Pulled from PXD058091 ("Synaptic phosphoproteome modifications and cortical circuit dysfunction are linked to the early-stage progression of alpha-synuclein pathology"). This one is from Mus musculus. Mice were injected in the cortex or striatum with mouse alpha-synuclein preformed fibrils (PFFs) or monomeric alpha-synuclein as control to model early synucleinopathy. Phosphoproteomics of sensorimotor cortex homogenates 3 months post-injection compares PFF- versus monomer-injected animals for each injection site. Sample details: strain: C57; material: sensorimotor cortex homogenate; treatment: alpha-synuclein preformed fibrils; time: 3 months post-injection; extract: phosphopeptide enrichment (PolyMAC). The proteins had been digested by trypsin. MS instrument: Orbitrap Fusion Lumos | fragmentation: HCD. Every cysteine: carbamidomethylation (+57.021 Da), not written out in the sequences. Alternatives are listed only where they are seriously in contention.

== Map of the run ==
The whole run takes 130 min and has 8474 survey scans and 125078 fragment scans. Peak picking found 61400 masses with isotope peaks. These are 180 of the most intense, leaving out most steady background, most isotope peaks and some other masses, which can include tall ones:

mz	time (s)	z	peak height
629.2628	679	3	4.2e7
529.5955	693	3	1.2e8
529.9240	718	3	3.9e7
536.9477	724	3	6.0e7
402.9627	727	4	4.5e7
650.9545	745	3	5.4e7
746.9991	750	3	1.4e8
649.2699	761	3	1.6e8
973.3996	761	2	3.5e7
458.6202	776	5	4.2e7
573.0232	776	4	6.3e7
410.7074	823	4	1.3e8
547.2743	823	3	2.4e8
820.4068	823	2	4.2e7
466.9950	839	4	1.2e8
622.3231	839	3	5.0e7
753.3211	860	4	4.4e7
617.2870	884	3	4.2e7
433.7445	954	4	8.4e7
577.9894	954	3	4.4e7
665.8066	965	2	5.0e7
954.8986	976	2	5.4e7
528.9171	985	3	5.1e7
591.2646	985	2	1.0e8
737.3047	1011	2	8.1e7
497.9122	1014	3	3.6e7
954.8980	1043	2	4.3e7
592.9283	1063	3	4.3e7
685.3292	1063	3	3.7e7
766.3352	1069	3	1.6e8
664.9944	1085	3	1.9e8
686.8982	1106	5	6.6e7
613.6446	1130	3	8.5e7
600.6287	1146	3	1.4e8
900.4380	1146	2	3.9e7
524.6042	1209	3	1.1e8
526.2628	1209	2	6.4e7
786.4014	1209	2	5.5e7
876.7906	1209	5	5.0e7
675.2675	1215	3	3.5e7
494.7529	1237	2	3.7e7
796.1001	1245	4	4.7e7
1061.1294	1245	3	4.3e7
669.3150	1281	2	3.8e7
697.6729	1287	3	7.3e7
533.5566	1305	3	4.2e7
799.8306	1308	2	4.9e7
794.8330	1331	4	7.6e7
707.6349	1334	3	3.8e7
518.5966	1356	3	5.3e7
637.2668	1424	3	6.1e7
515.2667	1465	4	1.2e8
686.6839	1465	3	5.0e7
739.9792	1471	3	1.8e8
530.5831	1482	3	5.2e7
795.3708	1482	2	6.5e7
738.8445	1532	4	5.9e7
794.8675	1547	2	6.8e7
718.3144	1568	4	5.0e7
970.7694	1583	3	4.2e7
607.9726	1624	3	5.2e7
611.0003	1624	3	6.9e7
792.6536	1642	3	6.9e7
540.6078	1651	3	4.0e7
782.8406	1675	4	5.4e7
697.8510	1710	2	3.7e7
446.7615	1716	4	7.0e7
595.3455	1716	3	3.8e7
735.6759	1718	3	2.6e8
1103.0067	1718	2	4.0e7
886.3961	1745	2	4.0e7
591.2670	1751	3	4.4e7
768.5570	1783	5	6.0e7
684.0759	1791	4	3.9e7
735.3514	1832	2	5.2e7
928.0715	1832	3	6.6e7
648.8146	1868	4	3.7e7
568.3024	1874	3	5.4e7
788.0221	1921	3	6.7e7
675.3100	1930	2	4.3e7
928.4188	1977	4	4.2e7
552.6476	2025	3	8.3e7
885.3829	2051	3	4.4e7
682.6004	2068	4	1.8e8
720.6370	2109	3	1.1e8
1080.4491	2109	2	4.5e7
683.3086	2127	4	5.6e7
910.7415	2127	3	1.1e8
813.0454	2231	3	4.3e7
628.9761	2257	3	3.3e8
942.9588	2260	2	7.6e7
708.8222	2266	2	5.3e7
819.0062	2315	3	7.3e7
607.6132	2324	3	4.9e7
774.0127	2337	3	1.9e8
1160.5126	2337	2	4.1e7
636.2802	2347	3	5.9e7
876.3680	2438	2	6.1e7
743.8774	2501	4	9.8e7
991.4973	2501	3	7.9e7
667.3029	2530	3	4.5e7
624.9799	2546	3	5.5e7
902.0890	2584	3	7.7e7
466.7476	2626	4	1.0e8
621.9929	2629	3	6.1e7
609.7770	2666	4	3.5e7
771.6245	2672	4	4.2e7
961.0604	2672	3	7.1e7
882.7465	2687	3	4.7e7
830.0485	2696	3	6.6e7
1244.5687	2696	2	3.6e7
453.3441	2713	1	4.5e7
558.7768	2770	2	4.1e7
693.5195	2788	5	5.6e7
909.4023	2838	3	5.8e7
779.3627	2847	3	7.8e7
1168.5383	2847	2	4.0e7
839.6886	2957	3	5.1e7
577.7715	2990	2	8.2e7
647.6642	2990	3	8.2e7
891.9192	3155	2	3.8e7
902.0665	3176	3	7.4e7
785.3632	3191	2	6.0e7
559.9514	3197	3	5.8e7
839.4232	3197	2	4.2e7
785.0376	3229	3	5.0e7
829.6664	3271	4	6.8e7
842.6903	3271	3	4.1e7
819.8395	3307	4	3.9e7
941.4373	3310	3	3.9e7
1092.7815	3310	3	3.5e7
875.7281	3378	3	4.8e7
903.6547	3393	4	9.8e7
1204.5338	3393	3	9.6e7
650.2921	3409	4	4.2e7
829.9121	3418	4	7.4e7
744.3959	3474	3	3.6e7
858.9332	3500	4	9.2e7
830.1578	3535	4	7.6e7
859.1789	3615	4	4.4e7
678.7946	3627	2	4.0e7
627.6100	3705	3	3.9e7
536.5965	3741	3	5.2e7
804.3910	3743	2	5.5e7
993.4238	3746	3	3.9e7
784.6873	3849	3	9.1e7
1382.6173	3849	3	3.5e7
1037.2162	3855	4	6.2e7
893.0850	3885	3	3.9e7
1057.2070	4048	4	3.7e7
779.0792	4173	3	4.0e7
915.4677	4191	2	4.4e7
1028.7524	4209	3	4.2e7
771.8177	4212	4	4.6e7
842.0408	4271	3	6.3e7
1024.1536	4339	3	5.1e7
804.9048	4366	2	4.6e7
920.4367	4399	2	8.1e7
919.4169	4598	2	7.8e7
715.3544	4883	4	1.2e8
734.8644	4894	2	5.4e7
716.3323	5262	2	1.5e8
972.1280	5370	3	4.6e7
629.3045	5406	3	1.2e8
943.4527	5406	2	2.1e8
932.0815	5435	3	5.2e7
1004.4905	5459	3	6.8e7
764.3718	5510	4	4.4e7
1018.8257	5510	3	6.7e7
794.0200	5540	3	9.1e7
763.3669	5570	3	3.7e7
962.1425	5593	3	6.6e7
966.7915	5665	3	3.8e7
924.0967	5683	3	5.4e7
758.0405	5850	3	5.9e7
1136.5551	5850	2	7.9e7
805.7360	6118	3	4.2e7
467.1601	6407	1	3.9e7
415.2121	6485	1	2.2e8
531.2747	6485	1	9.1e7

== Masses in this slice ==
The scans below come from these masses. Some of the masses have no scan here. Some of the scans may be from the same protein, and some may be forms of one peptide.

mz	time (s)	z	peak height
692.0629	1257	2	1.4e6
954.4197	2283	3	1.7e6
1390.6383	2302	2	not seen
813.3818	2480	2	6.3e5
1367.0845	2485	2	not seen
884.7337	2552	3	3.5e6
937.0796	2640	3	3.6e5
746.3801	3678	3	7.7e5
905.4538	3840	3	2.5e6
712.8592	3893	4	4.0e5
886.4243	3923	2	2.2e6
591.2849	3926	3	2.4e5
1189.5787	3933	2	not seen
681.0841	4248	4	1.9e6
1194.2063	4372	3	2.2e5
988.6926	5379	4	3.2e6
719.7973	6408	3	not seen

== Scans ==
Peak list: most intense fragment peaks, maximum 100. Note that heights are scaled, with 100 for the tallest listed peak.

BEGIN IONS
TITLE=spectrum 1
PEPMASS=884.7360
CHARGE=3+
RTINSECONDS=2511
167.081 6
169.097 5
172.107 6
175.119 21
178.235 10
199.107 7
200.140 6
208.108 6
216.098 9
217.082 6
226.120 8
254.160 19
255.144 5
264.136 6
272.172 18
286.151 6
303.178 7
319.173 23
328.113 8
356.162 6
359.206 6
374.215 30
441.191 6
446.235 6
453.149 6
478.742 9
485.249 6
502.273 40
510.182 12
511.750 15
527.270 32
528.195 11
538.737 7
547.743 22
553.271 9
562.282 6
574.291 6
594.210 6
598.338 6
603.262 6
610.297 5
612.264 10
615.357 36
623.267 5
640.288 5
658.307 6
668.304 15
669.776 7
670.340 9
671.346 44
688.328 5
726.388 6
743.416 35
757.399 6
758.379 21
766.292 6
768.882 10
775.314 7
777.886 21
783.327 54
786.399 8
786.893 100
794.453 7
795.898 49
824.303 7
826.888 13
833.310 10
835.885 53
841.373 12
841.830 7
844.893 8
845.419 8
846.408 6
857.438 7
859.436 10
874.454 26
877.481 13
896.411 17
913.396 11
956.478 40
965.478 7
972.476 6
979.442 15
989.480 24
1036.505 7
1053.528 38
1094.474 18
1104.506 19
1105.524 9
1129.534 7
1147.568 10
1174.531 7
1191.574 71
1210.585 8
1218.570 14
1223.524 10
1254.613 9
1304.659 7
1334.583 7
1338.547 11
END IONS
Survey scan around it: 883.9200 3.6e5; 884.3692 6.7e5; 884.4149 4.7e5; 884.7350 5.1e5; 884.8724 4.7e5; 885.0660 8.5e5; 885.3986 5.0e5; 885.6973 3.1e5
Labelled peaks: y6+ at 671.346, y9+ at 956.478, y10+ at 1053.528, y10++ at 527.270, y1+ at 175.119, y7+ at 758.379, y2-H2O+ at 254.160, y2+ at 272.172, b8-H2O+ at 841.373, b5-NH3+ at 528.195, b9-NH3+ at 913.396, y9++ at 478.742, y10-NH3+ at 1036.505, a2+ at 172.107, y5+ at 574.291, y4+ at 446.235, y3+ at 359.206, b6+ at 658.307, b6-H2O+ at 640.288, y2-NH3+ at 255.144
Best candidate: QAEDTISNASSQLSS[+79.9663]PPTSPQSSPR
Chance of being right: 30%
Competing matches: QAEDTISNASSQLS[+79.9663]SPPTSPQSSPR, 20%; QAEDTISNASS[+79.9663]QLSSPPTSPQSSPR, 15%; QAEDTISNAS[+79.9663]SQLSSPPTSPQSSPR, 15%
Protein: Rap guanine nucleotide exchange factor 2 (Rapgef2, Q8CHG7), if the peptide is right

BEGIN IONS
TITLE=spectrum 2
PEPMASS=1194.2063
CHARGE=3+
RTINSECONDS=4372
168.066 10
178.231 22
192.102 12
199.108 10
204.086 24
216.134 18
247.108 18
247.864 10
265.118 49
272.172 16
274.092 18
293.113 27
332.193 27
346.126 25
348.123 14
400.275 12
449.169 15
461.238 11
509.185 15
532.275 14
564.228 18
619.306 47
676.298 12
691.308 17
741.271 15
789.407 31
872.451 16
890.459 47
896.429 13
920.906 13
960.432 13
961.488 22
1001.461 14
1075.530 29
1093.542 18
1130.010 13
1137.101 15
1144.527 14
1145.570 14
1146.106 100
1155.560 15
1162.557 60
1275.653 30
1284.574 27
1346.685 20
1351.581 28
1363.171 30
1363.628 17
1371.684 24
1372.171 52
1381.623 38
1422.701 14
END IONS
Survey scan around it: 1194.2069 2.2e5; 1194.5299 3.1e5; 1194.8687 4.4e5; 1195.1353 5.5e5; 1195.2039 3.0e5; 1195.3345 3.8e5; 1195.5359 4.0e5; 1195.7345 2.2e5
Labelled peaks: y13+ at 1162.557, b2+ at 265.118, y10+ at 890.459, y7+ at 619.306, y9+ at 789.407, y14+ at 1275.653, y12+ at 1075.530, y4+ at 332.193, int TED at 346.126, y28-H3PO4++ at 1371.684, y11+ at 961.488, y15+ at 1346.685, b2-H2O+ at 247.108, y23-H3PO4++ at 1093.542, y27-NH3++ at 1363.628, y10-H2O+ at 872.451, b4+ at 509.185, b6+ at 741.271, y6+ at 532.275, int DMT at 348.123, y5+ at 461.238, int TP at 199.108
Best candidate: YTEDMTPTEQTPRGS[+79.9663]MESLALSNATGLSAEGGAK
Chance of being right: 40%
Competing matches: YTEDMTPTEQTPRGSMES[+79.9663]LALSNATGLSAEGGAK, 30%; YTEDMTPTEQT[+79.9663]PRGSMESLALSNATGLSAEGGAK, 15%
Protein: Prickle-like protein 2 (Prickle2, Q80Y24)

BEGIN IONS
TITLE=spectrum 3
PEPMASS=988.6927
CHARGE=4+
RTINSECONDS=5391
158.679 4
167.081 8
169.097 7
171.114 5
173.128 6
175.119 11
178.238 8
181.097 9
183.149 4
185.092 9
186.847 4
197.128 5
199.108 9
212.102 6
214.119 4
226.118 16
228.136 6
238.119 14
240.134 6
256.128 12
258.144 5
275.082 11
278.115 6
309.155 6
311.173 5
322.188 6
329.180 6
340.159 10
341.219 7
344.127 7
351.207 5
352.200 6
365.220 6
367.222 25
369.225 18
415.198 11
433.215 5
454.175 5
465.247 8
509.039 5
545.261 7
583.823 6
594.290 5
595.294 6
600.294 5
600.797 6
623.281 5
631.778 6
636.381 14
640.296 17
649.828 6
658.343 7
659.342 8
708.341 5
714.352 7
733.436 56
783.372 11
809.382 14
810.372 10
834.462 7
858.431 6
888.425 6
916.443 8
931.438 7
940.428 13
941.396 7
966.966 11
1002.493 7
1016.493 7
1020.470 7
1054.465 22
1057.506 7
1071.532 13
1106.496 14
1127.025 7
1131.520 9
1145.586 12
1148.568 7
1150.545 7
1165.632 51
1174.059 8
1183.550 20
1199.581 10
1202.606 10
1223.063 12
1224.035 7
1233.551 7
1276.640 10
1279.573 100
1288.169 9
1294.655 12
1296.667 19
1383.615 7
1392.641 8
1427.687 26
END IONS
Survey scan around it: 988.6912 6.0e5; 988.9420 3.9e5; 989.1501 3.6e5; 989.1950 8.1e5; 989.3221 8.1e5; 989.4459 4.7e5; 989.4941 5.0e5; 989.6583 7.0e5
Labelled peaks: y10+ at 1279.573, y8+ at 1054.465, y10++ at 640.296, y3++ at 226.118, y6+ at 809.382, y7+ at 940.428, b2+ at 275.082, y1+ at 175.119, int PQN at 340.159, y11+ at 1392.641, int NLI at 341.219, y10-NH3++ at 631.778, int TNL at 329.180, y2+ at 322.188, int TNL-H2O at 311.173, y5+ at 708.341, y3-H2O+ at 433.215
Best candidate: NCPS[+79.9663]PMQTGAATDDSKTNLIVNYLPQNMTQEEFR as its M+1 isotope
Chance of being right: 55%
Competing matches: NCPSPMQTGAATDDSKTNLIVNY[+79.9663]LPQNMTQEEFR as its M+1 isotope, 10%; NCPSPMQTGAATDDS[+79.9663]KTNLIVNYLPQNMTQEEFR as its M+1 isotope, 5%; NCPSPMQT[+79.9663]GAATDDSKTNLIVNYLPQNMTQEEFR as its M+1 isotope, 5%
Protein: ELAV-like protein 4 (Elavl4, Q61701), if the peptide is right

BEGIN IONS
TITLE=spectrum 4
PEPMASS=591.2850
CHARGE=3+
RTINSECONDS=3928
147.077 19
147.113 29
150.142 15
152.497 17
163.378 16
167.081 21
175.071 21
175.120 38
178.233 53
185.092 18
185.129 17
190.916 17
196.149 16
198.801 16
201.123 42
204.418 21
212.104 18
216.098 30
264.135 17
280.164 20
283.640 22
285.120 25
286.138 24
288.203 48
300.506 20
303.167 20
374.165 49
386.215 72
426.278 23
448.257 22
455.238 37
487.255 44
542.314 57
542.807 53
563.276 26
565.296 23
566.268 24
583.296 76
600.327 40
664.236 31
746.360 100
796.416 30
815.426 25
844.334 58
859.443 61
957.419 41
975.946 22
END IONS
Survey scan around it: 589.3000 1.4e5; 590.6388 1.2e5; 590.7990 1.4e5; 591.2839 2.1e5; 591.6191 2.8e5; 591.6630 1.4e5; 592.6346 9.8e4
Labelled peaks: y6-H3PO4+ at 746.360, y5-H3PO4+ at 583.296, y3+ at 386.215, y7-H3PO4+ at 859.443, y6+ at 844.334, b4+ at 374.165, b5+ at 487.255, int LS at 201.123, y7+ at 957.419, y1+ at 175.120, y4-H3PO4+ at 455.238, int SQ at 216.098, b3-H2O+ at 285.120, b8+ at 815.426, b2+ at 175.071, a2+ at 147.077, int PN at 212.104, int AL at 185.129
Best candidate: SSQALLSQLYQS[+79.9663]PNR
Chance of being right: 99%
Competing matches: none
Protein: ELAV-like protein 4 (Elavl4, Q61701)

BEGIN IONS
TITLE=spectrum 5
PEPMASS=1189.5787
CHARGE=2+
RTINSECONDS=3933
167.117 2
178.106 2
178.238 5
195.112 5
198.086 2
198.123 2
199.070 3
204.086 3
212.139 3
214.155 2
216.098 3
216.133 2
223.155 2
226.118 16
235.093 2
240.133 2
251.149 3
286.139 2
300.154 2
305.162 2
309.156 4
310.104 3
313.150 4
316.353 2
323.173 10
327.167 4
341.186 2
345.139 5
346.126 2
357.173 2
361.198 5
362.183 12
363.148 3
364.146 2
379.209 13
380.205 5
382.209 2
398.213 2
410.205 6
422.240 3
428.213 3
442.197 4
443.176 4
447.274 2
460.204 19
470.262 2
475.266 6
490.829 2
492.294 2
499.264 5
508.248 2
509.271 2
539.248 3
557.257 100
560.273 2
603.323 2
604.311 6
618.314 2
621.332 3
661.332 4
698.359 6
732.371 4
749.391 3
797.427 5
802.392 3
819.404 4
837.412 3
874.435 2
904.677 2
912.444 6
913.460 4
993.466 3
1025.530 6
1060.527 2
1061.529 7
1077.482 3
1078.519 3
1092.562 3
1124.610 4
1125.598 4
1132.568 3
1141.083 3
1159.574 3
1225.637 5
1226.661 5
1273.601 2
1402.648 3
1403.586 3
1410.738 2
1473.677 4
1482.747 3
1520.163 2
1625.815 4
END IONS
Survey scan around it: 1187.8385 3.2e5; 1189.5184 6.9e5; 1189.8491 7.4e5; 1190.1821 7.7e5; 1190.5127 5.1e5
Labelled peaks: y10+ at 1025.530, y9+ at 912.444, y7+ at 698.359, y12+ at 1225.637, y8+ at 797.427, y4-H2O+ at 380.205, y5+ at 499.264, y15-H2O++ at 732.371, y17+ at 1625.815, b4-H3PO4+ at 327.167, y11+ at 1124.610, b3-H3PO4+ at 240.133, y14+ at 1410.738, y4+ at 398.213
Best candidate: S[+79.9663]LGSLSQGSANATVLDVAQTGGHK
Chance of being right: 75%
Competing matches: SLGS[+79.9663]LSQGSANATVLDVAQTGGHK, 5%; SLGSLS[+79.9663]QGSANATVLDVAQTGGHK, 5%
Protein: Rap guanine nucleotide exchange factor 2 (Rapgef2, Q8CHG7)

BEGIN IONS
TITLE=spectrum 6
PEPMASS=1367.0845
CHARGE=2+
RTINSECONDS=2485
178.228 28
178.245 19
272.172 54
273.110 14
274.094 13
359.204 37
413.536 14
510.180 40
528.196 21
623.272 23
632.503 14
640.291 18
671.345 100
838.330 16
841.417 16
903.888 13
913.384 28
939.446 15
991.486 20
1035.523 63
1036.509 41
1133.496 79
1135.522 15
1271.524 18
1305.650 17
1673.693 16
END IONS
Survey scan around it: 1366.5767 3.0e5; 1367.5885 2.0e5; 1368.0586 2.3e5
Labelled peaks: y6+ at 671.345, y10+ at 1133.496, y10-H3PO4+ at 1035.523, y2+ at 272.172, y3+ at 359.204, b9-NH3+ at 913.384, b5-NH3+ at 528.196, b6-H2O+ at 640.291, y8-H3PO4+ at 841.417
Best candidate: QAEDTISNASSQLSS[+79.9663]PPTS[+79.9663]PQSSPR as its M+1 isotope
Chance of being right: 60%
Competing matches: QAEDTISNASSQLS[+79.9663]SPPTS[+79.9663]PQSSPR as its M+1 isotope, 5%; QAEDTISNASS[+79.9663]QLSSPPTS[+79.9663]PQSSPR as its M+1 isotope, 5%; QAEDTISNAS[+79.9663]SQLSSPPTS[+79.9663]PQSSPR as its M+1 isotope, 5%
Protein: Rap guanine nucleotide exchange factor 2 (Rapgef2, Q8CHG7), if the peptide is right

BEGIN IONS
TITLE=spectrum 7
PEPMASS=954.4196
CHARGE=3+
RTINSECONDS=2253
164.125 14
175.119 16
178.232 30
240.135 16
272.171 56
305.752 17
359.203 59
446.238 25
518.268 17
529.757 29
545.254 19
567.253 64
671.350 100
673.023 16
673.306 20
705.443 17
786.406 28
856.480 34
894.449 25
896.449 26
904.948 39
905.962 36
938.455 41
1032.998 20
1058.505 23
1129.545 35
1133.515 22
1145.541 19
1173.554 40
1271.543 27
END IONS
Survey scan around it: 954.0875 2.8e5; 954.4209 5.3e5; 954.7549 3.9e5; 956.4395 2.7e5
Labelled peaks: y6+ at 671.350, y10++ at 567.253, y3+ at 359.203, y2+ at 272.171, y9-H3PO4+ at 938.455, b10++ at 529.757, b7+ at 786.406, y4+ at 446.238, b10+ at 1058.505, y10+ at 1133.515, b6+ at 673.306, b11+ at 1145.541, y10-H3PO4++ at 518.268, y1+ at 175.119, b2-NH3+ at 240.135
Best candidate: KQAEDTISNASSQLSS[+79.9663]PPTS[+79.9663]PQSSPR as its M+1 isotope
Chance of being right: 40%
Competing matches: KQAEDTISNASSQLS[+79.9663]SPPTS[+79.9663]PQSSPR as its M+1 isotope, 30%; KQAEDTISNASSQLSS[+79.9663]PPT[+79.9663]SPQSSPR as its M+1 isotope, 5%; KQAEDTISNASSQLS[+79.9663]SPPT[+79.9663]SPQSSPR as its M+1 isotope, 5%
Protein: Rap guanine nucleotide exchange factor 2 (Rapgef2, Q8CHG7)

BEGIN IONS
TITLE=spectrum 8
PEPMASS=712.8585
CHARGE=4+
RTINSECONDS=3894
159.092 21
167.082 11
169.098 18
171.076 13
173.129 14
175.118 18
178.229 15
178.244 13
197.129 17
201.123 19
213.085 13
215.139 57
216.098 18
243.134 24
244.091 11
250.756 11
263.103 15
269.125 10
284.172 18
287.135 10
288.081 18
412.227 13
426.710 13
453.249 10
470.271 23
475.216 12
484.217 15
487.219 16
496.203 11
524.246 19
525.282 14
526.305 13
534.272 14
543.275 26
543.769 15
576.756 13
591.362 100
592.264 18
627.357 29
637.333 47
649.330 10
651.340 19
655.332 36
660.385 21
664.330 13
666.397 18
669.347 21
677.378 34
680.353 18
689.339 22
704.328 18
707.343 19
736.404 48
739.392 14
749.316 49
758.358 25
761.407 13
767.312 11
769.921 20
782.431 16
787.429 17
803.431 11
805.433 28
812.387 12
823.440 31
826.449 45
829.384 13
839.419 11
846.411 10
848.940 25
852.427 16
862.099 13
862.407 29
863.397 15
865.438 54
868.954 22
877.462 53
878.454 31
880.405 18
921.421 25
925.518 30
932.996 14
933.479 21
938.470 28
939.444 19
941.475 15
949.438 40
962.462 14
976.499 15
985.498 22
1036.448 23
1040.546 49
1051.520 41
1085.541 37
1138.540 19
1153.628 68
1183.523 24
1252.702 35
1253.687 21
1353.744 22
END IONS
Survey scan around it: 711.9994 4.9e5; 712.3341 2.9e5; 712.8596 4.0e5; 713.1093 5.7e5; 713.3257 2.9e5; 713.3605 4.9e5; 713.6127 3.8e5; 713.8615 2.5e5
Labelled peaks: y11+ at 1153.628, y18++ at 877.462, b6-H2O+ at 749.316, y10+ at 1040.546, y8+ at 826.449, b8-H2O+ at 949.438, y12+ at 1252.702, y13++ at 677.378, y9+ at 925.518, y6+ at 627.357, b7-H2O+ at 862.407, y16++ at 805.433, y17++ at 848.940, y18-NH3++ at 868.954, y13+ at 1353.744, immonium W at 159.092, b6-H3PO4+ at 669.347, y15++ at 769.921, b7+ at 880.405, int GSA at 216.098, b7-H3PO4+ at 782.431, b8++ at 484.217, y20-NH3++ at 976.499, b7-NH3+ at 863.397, y19++ at 941.475, b18++ at 962.462, y19-NH3++ at 932.996, y5+ at 526.305, b10++ at 576.756, y15-NH3++ at 761.407, b8-H2O++ at 475.216, b6+ at 767.312, int NAT-H2O at 269.125, int NAT at 287.135
Best candidate: WRS[+79.9663]LGSLSQGSANATVLDVAQTGGHKK
Chance of being right: 90%
Competing matches: WRSLGS[+79.9663]LSQGSANATVLDVAQTGGHKK, 5%
Protein: Rap guanine nucleotide exchange factor 2 (Rapgef2, Q8CHG7)
Probably mixed in: DDGSWEVIEGYR [z=2] - y1+ at 175.118, b3+ at 288.081, y4+ at 524.246, y5+ at 637.333, y7+ at 865.438, y8+ at 1051.520

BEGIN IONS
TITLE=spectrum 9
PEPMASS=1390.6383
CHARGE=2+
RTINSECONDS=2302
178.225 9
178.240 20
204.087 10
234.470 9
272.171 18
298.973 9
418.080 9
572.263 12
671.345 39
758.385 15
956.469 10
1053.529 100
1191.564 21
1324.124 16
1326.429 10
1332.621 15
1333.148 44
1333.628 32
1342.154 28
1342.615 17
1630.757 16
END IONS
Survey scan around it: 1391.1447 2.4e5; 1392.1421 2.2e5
Labelled peaks: y10+ at 1053.529, y6+ at 671.345, y2+ at 272.171, b13-H2O+ at 1342.615, y7+ at 758.385, b5+ at 572.263, y9+ at 956.469
Best candidate: KQAEDTISNASSQLSS[+79.9663]PPTSPQSSPR
Chance of being right: 35%
Competing matches: KQAEDTISNAS[+79.9663]SQLSSPPTSPQSSPR, 5%; KQAEDTISNASSQLS[+79.9663]SPPTSPQSSPR, 5%; KQAEDTIS[+79.9663]NASSQLSSPPTSPQSSPR, 5%
Protein: Rap guanine nucleotide exchange factor 2 (Rapgef2, Q8CHG7), if the peptide is right

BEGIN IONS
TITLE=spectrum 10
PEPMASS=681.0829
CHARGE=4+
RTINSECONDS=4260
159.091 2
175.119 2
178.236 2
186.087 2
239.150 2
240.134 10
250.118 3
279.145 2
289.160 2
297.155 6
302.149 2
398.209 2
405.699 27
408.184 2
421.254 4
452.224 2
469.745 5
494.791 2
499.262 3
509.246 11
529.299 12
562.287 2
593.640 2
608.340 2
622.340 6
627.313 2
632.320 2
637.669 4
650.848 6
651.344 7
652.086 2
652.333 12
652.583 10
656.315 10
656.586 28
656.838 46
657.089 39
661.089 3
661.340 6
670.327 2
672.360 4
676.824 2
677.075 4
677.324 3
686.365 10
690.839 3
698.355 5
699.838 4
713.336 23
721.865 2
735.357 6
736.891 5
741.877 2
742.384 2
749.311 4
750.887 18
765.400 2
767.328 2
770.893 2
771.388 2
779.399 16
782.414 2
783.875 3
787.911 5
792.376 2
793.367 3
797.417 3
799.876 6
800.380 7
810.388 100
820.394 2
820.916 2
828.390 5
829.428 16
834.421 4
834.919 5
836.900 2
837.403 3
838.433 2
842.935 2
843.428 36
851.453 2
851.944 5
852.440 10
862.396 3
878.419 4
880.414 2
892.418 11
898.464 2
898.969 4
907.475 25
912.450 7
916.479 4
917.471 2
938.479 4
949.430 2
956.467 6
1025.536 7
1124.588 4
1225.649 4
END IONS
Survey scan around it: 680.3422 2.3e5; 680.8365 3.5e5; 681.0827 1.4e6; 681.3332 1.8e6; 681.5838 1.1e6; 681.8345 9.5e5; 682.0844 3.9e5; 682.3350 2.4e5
Labelled peaks: p-H3PO4++++ 13C at 656.838, p-H3PO4++++ 13C2 at 657.089, p-H3PO4++++ at 656.586, y20+++ at 652.333, y10+ at 1025.536, y9+ at 912.450, y7+ at 698.355, b14-H3PO4++ at 699.838, y11+ at 1124.588, p-NH3++++ 13C at 677.075, y12+ at 1225.649, b6-H2O+ at 749.311, y8+ at 797.417, p-NH3++++ 13C2 at 677.324, b7-H2O+ at 862.396, y5+ at 499.262, p-NH3++++ at 676.824, immonium W at 159.091, b8-H2O+ at 949.430, y6+ at 627.313, y15++ 13C at 742.384, b7+ at 880.414, y15++ at 741.877, y4+ at 398.209, b6+ at 767.328
Best candidate: WRSLGS[+79.9663]LSQGSAN[+0.9840]ATVLDVAQTGGHK
Chance of being right: 50%
Competing matches: WRS[+79.9663]LGSLSQGSANATVLDVAQTGGHK as its M+1 isotope, 30%
Protein: Rap guanine nucleotide exchange factor 2 (Rapgef2, Q8CHG7), if the peptide is right

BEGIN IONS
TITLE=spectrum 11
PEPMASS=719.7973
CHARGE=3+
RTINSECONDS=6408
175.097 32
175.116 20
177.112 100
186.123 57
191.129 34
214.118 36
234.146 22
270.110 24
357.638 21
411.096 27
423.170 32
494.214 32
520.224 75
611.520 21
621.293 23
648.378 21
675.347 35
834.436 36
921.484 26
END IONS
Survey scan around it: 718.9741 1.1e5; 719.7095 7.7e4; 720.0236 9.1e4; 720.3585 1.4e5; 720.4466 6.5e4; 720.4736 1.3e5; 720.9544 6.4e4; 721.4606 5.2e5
Labelled peaks: no assignments
Best candidate: unassigned

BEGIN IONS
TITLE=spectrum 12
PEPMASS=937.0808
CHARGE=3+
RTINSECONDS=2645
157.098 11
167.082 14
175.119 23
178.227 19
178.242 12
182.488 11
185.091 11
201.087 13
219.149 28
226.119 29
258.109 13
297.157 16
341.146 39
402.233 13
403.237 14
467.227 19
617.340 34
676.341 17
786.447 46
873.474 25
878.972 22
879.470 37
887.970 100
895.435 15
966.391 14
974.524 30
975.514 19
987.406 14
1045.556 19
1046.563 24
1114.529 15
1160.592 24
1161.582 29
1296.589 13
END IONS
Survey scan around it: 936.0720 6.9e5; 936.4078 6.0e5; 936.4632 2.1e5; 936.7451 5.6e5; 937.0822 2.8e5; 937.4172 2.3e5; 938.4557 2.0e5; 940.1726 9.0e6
Labelled peaks: y7+ at 786.447, int PQD at 341.146, y9+ at 974.524, y8+ at 873.474, y11+ at 1160.592, y10+ 13C at 1046.563, y1+ at 175.119, y10+ at 1045.556, b4+ at 467.227, b9-H3PO4+ at 966.391
Best candidate: SLHEMS[+79.9663]PSDSSPSPQDATSPQLATTR as its M+2 isotope
Chance of being right: 40%
Competing matches: SLHEMSPSDSSPS[+79.9663]PQDATSPQLATTR as its M+2 isotope, 20%; SLHEMSPSDSS[+79.9663]PSPQDATSPQLATTR as its M+2 isotope, 15%; SLHEMSPS[+79.9663]DSSPSPQDATSPQLATTR as its M+2 isotope, 5%
Protein: Rho guanine nucleotide exchange factor TIAM1 (Tiam1, Q60610)

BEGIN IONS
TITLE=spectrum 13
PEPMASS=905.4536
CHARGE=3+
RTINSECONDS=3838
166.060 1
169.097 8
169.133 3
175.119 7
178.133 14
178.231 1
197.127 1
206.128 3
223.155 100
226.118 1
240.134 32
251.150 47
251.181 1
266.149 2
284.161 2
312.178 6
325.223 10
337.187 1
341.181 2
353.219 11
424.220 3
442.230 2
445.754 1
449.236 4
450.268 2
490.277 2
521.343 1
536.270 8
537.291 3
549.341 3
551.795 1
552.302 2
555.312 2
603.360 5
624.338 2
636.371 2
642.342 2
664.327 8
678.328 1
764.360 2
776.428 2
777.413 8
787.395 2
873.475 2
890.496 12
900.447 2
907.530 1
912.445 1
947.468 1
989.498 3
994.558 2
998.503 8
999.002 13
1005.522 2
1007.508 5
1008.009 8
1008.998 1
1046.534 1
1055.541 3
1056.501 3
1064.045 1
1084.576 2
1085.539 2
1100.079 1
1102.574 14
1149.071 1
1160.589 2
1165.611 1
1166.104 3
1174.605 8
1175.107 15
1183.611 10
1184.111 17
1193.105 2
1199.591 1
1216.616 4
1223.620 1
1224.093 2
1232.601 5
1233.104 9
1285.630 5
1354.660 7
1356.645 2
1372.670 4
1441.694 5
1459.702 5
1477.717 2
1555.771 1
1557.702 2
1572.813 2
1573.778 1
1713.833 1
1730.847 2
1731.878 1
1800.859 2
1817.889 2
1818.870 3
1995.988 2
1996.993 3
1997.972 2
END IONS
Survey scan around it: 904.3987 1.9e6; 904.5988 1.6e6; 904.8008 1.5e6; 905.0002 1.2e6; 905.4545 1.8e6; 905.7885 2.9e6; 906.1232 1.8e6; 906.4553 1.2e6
Labelled peaks: a2+ at 223.155, b2+ at 251.150, int PAA at 240.134, y23-H3PO4++ 13C at 1184.111, y9+ at 1102.574, y7+ at 890.496, int IPAA at 353.219, y23-H3PO4++ at 1183.611, y23++ 13C at 1233.104, y4+ at 536.270, y19-H3PO4++ 13C at 1008.009, y6+ at 777.413, y5+ at 664.327, int PA at 169.097, y1+ at 175.119, y2+ at 312.178, y13-H3PO4+ at 1459.702, y23++ at 1232.601, y19-H3PO4++ at 1007.508, b6+ at 603.360, y11-H3PO4+ at 1285.630, y10+ at 1216.616, y12-H3PO4+ at 1372.670, y3+ at 449.236, y19++ at 1056.501, int PAALPV at 549.341, int PV-CO at 169.133, int PVS at 284.161, y8+ at 1005.522, b5+ at 490.277, y9-NH3+ at 1085.539, int PAALP at 450.268, int PVSG at 341.181, int PVSGTL at 555.312, y16-H3PO4+ at 1730.847, int PVSGT at 442.230, int PVS-H2O at 266.149, y7-NH3+ at 873.475, y17-H3PO4+ at 1817.889, y23-NH3++ at 1224.093, int PV at 197.127, y9++ at 551.795, y20-H3PO4++ at 1064.045, y10-NH3+ at 1199.591, y7++ at 445.754
Best candidate: HIPAALPVSGTLSSS[+79.9663]NPDLLQSHHR
Chance of being right: 50%
Competing matches: HIPAALPVSGTLSS[+79.9663]SNPDLLQSHHR, 20%; HIPAALPVS[+79.9663]GTLSSSNPDLLQSHHR, 10%; HIPAALPVSGTLS[+79.9663]SSNPDLLQSHHR, 10%
Protein: Rap guanine nucleotide exchange factor 2 (Rapgef2, Q8CHG7)

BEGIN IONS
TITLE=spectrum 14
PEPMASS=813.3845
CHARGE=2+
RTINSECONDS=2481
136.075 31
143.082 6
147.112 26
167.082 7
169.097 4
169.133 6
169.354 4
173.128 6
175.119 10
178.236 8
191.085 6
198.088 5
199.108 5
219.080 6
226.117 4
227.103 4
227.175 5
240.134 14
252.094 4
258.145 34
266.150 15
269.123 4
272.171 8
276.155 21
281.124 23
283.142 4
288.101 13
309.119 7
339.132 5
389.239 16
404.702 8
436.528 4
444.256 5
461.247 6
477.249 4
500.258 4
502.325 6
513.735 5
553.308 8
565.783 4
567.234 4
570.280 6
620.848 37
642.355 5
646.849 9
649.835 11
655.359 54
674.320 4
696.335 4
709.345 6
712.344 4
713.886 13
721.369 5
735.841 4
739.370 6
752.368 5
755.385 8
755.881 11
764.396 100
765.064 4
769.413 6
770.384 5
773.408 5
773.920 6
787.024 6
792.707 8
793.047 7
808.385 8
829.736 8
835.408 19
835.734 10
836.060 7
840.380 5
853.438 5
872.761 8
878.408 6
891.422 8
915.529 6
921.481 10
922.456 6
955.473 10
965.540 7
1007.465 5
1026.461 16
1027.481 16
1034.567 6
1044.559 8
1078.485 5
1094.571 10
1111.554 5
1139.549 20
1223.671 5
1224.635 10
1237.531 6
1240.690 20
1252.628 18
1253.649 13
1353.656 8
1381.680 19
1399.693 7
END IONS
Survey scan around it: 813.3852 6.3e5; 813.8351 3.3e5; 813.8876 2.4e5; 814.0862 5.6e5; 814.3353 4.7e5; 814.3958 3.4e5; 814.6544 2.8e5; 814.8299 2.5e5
Labelled peaks: p-H3PO4++ at 764.396, y11-H3PO4++ at 655.359, y10++ at 620.848, y2-H2O+ at 258.145, y1+ at 147.112, y2+ at 276.155, y10+ at 1240.690, b10-H3PO4+ at 1139.549, b12-H3PO4+ at 1381.680, b11-H3PO4+ at 1252.628, y3+ at 389.239, b9-H3PO4+ at 1026.461, b3-H3PO4+ at 288.101, y8+ at 1044.559, b10-H3PO4++ at 570.280, a2+ at 191.085, b10+ at 1237.531, y4+ at 502.325, b2+ at 219.080, int PVERQE at 739.370, y7+ at 915.529, b9-H3PO4++ at 513.735, int LL at 227.175, y10-NH3+ at 1223.671
Best candidate: SMS[+79.9663]PVERQELLEK
Chance of being right: 99%
Competing matches: none
Protein: Microtubule-associated tumor suppressor candidate 2 homolog (Mtus2, Q3UHD3)

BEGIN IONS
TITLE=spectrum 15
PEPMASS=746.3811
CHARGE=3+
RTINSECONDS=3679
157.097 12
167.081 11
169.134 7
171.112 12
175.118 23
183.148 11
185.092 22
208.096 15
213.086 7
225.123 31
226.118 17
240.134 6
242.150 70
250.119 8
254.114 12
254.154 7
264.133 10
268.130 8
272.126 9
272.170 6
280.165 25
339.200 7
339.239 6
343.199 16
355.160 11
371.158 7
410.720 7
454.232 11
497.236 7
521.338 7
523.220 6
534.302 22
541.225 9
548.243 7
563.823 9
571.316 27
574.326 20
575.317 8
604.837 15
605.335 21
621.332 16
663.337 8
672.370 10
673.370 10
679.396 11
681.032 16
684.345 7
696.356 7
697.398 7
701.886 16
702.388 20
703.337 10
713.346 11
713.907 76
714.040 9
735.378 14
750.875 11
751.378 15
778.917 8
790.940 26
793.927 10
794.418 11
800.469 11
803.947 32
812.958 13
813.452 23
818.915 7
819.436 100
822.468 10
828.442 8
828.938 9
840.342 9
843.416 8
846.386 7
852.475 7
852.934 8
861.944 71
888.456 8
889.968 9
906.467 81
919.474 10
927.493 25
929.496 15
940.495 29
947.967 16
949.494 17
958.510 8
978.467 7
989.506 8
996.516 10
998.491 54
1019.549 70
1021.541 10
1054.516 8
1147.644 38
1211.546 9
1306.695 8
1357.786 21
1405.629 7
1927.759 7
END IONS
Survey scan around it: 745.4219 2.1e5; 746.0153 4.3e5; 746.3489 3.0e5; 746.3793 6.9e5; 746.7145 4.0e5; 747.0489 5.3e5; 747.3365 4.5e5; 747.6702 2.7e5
Labelled peaks: y7+ at 819.436, y8+ at 906.467, y13-H3PO4++ at 713.907, y15++ at 861.944, y9+ at 1019.549, b2+ at 242.150, y18++ at 998.491, y10+ at 1147.644, b2-NH3+ at 225.123, y1+ at 175.118, y15-H3PO4++ 13C at 813.452, y4+ at 534.302, int SP at 185.092, y12+ at 1357.786, y10++ at 574.326, y18-H3PO4++ at 949.494, b3+ at 343.199, y5+ at 621.332, y17++ at 947.967, y15-H3PO4++ at 812.958, int SP-CO at 157.097, int SP-H2O at 167.081, b7+ at 713.346, y12++ at 679.396, y8-H2O+ at 888.456, y15-H2O++ at 852.934, b16-H2O++ at 843.416, b5-H2O+ at 497.236, int TGDP at 371.158, int DP at 213.086, int PIK at 339.239
Best candidate: LQTGDPTS[+79.9663]PIKLSPTSPVYR
Chance of being right: 99%
Competing matches: none
Protein: Microtubule-associated tumor suppressor candidate 2 homolog (Mtus2, Q3UHD3)

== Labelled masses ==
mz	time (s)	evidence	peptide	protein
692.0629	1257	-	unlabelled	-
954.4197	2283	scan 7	KQAEDTISNASSQLSS[+79.9663]PPTS[+79.9663]PQSSPR as its M+1 isotope (site uncertain)	Rapgef2
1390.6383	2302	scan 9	KQAEDTISNASSQLSS[+79.9663]PPTSPQSSPR (only a guess)	Rapgef2, if the peptide is right
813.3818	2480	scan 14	SMS[+79.9663]PVERQELLEK	Mtus2
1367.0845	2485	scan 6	QAEDTISNASSQLSS[+79.9663]PPTS[+79.9663]PQSSPR as its M+1 isotope (uncertain)	Rapgef2, if the peptide is right
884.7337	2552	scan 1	QAEDTISNASSQLSS[+79.9663]PPTSPQSSPR (only a guess)	Rapgef2, if the peptide is right
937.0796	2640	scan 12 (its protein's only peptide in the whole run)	SLHEMS[+79.9663]PSDSSPSPQDATSPQLATTR as its M+2 isotope (site uncertain)	Tiam1 (rests on one peptide)
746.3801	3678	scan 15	LQTGDPTS[+79.9663]PIKLSPTSPVYR	Mtus2
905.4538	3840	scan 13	HIPAALPVSGTLSSS[+79.9663]NPDLLQSHHR (site uncertain)	Rapgef2
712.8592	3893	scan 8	WRS[+79.9663]LGSLSQGSANATVLDVAQTGGHKK (site uncertain)	Rapgef2
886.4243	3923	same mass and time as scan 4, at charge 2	SSQALLSQLYQS[+79.9663]PNR	Elavl4
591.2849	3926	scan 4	SSQALLSQLYQS[+79.9663]PNR	Elavl4
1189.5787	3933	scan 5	S[+79.9663]LGSLSQGSANATVLDVAQTGGHK (site uncertain)	Rapgef2
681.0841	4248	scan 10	WRSLGS[+79.9663]LSQGSAN[+0.9840]ATVLDVAQTGGHK (only a guess)	Rapgef2, if the peptide is right
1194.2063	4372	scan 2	YTEDMTPTEQTPRGS[+79.9663]MESLALSNATGLSAEGGAK (site uncertain)	Prickle2
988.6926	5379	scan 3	NCPS[+79.9663]PMQTGAATDDSKTNLIVNYLPQNMTQEEFR as its M+1 isotope (uncertain)	Elavl4, if the peptide is right
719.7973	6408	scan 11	unlabelled	-

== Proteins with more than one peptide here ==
- Scans 5, 7, 8 and 13: 4 peptides of Rap guanine nucleotide exchange factor 2 (Rapgef2, Q8CHG7). These scans cover residues 571-595, 928-954 and 1100-1125 of its 1496 residues. Scans 1, 6, 9 and 10 may belong here too.
- Scans 14 and 15: 2 peptides of Microtubule-associated tumor suppressor candidate 2 homolog (Mtus2, Q3UHD3). These scans cover residues 330-342 and 1317-1336 of its 1353 residues.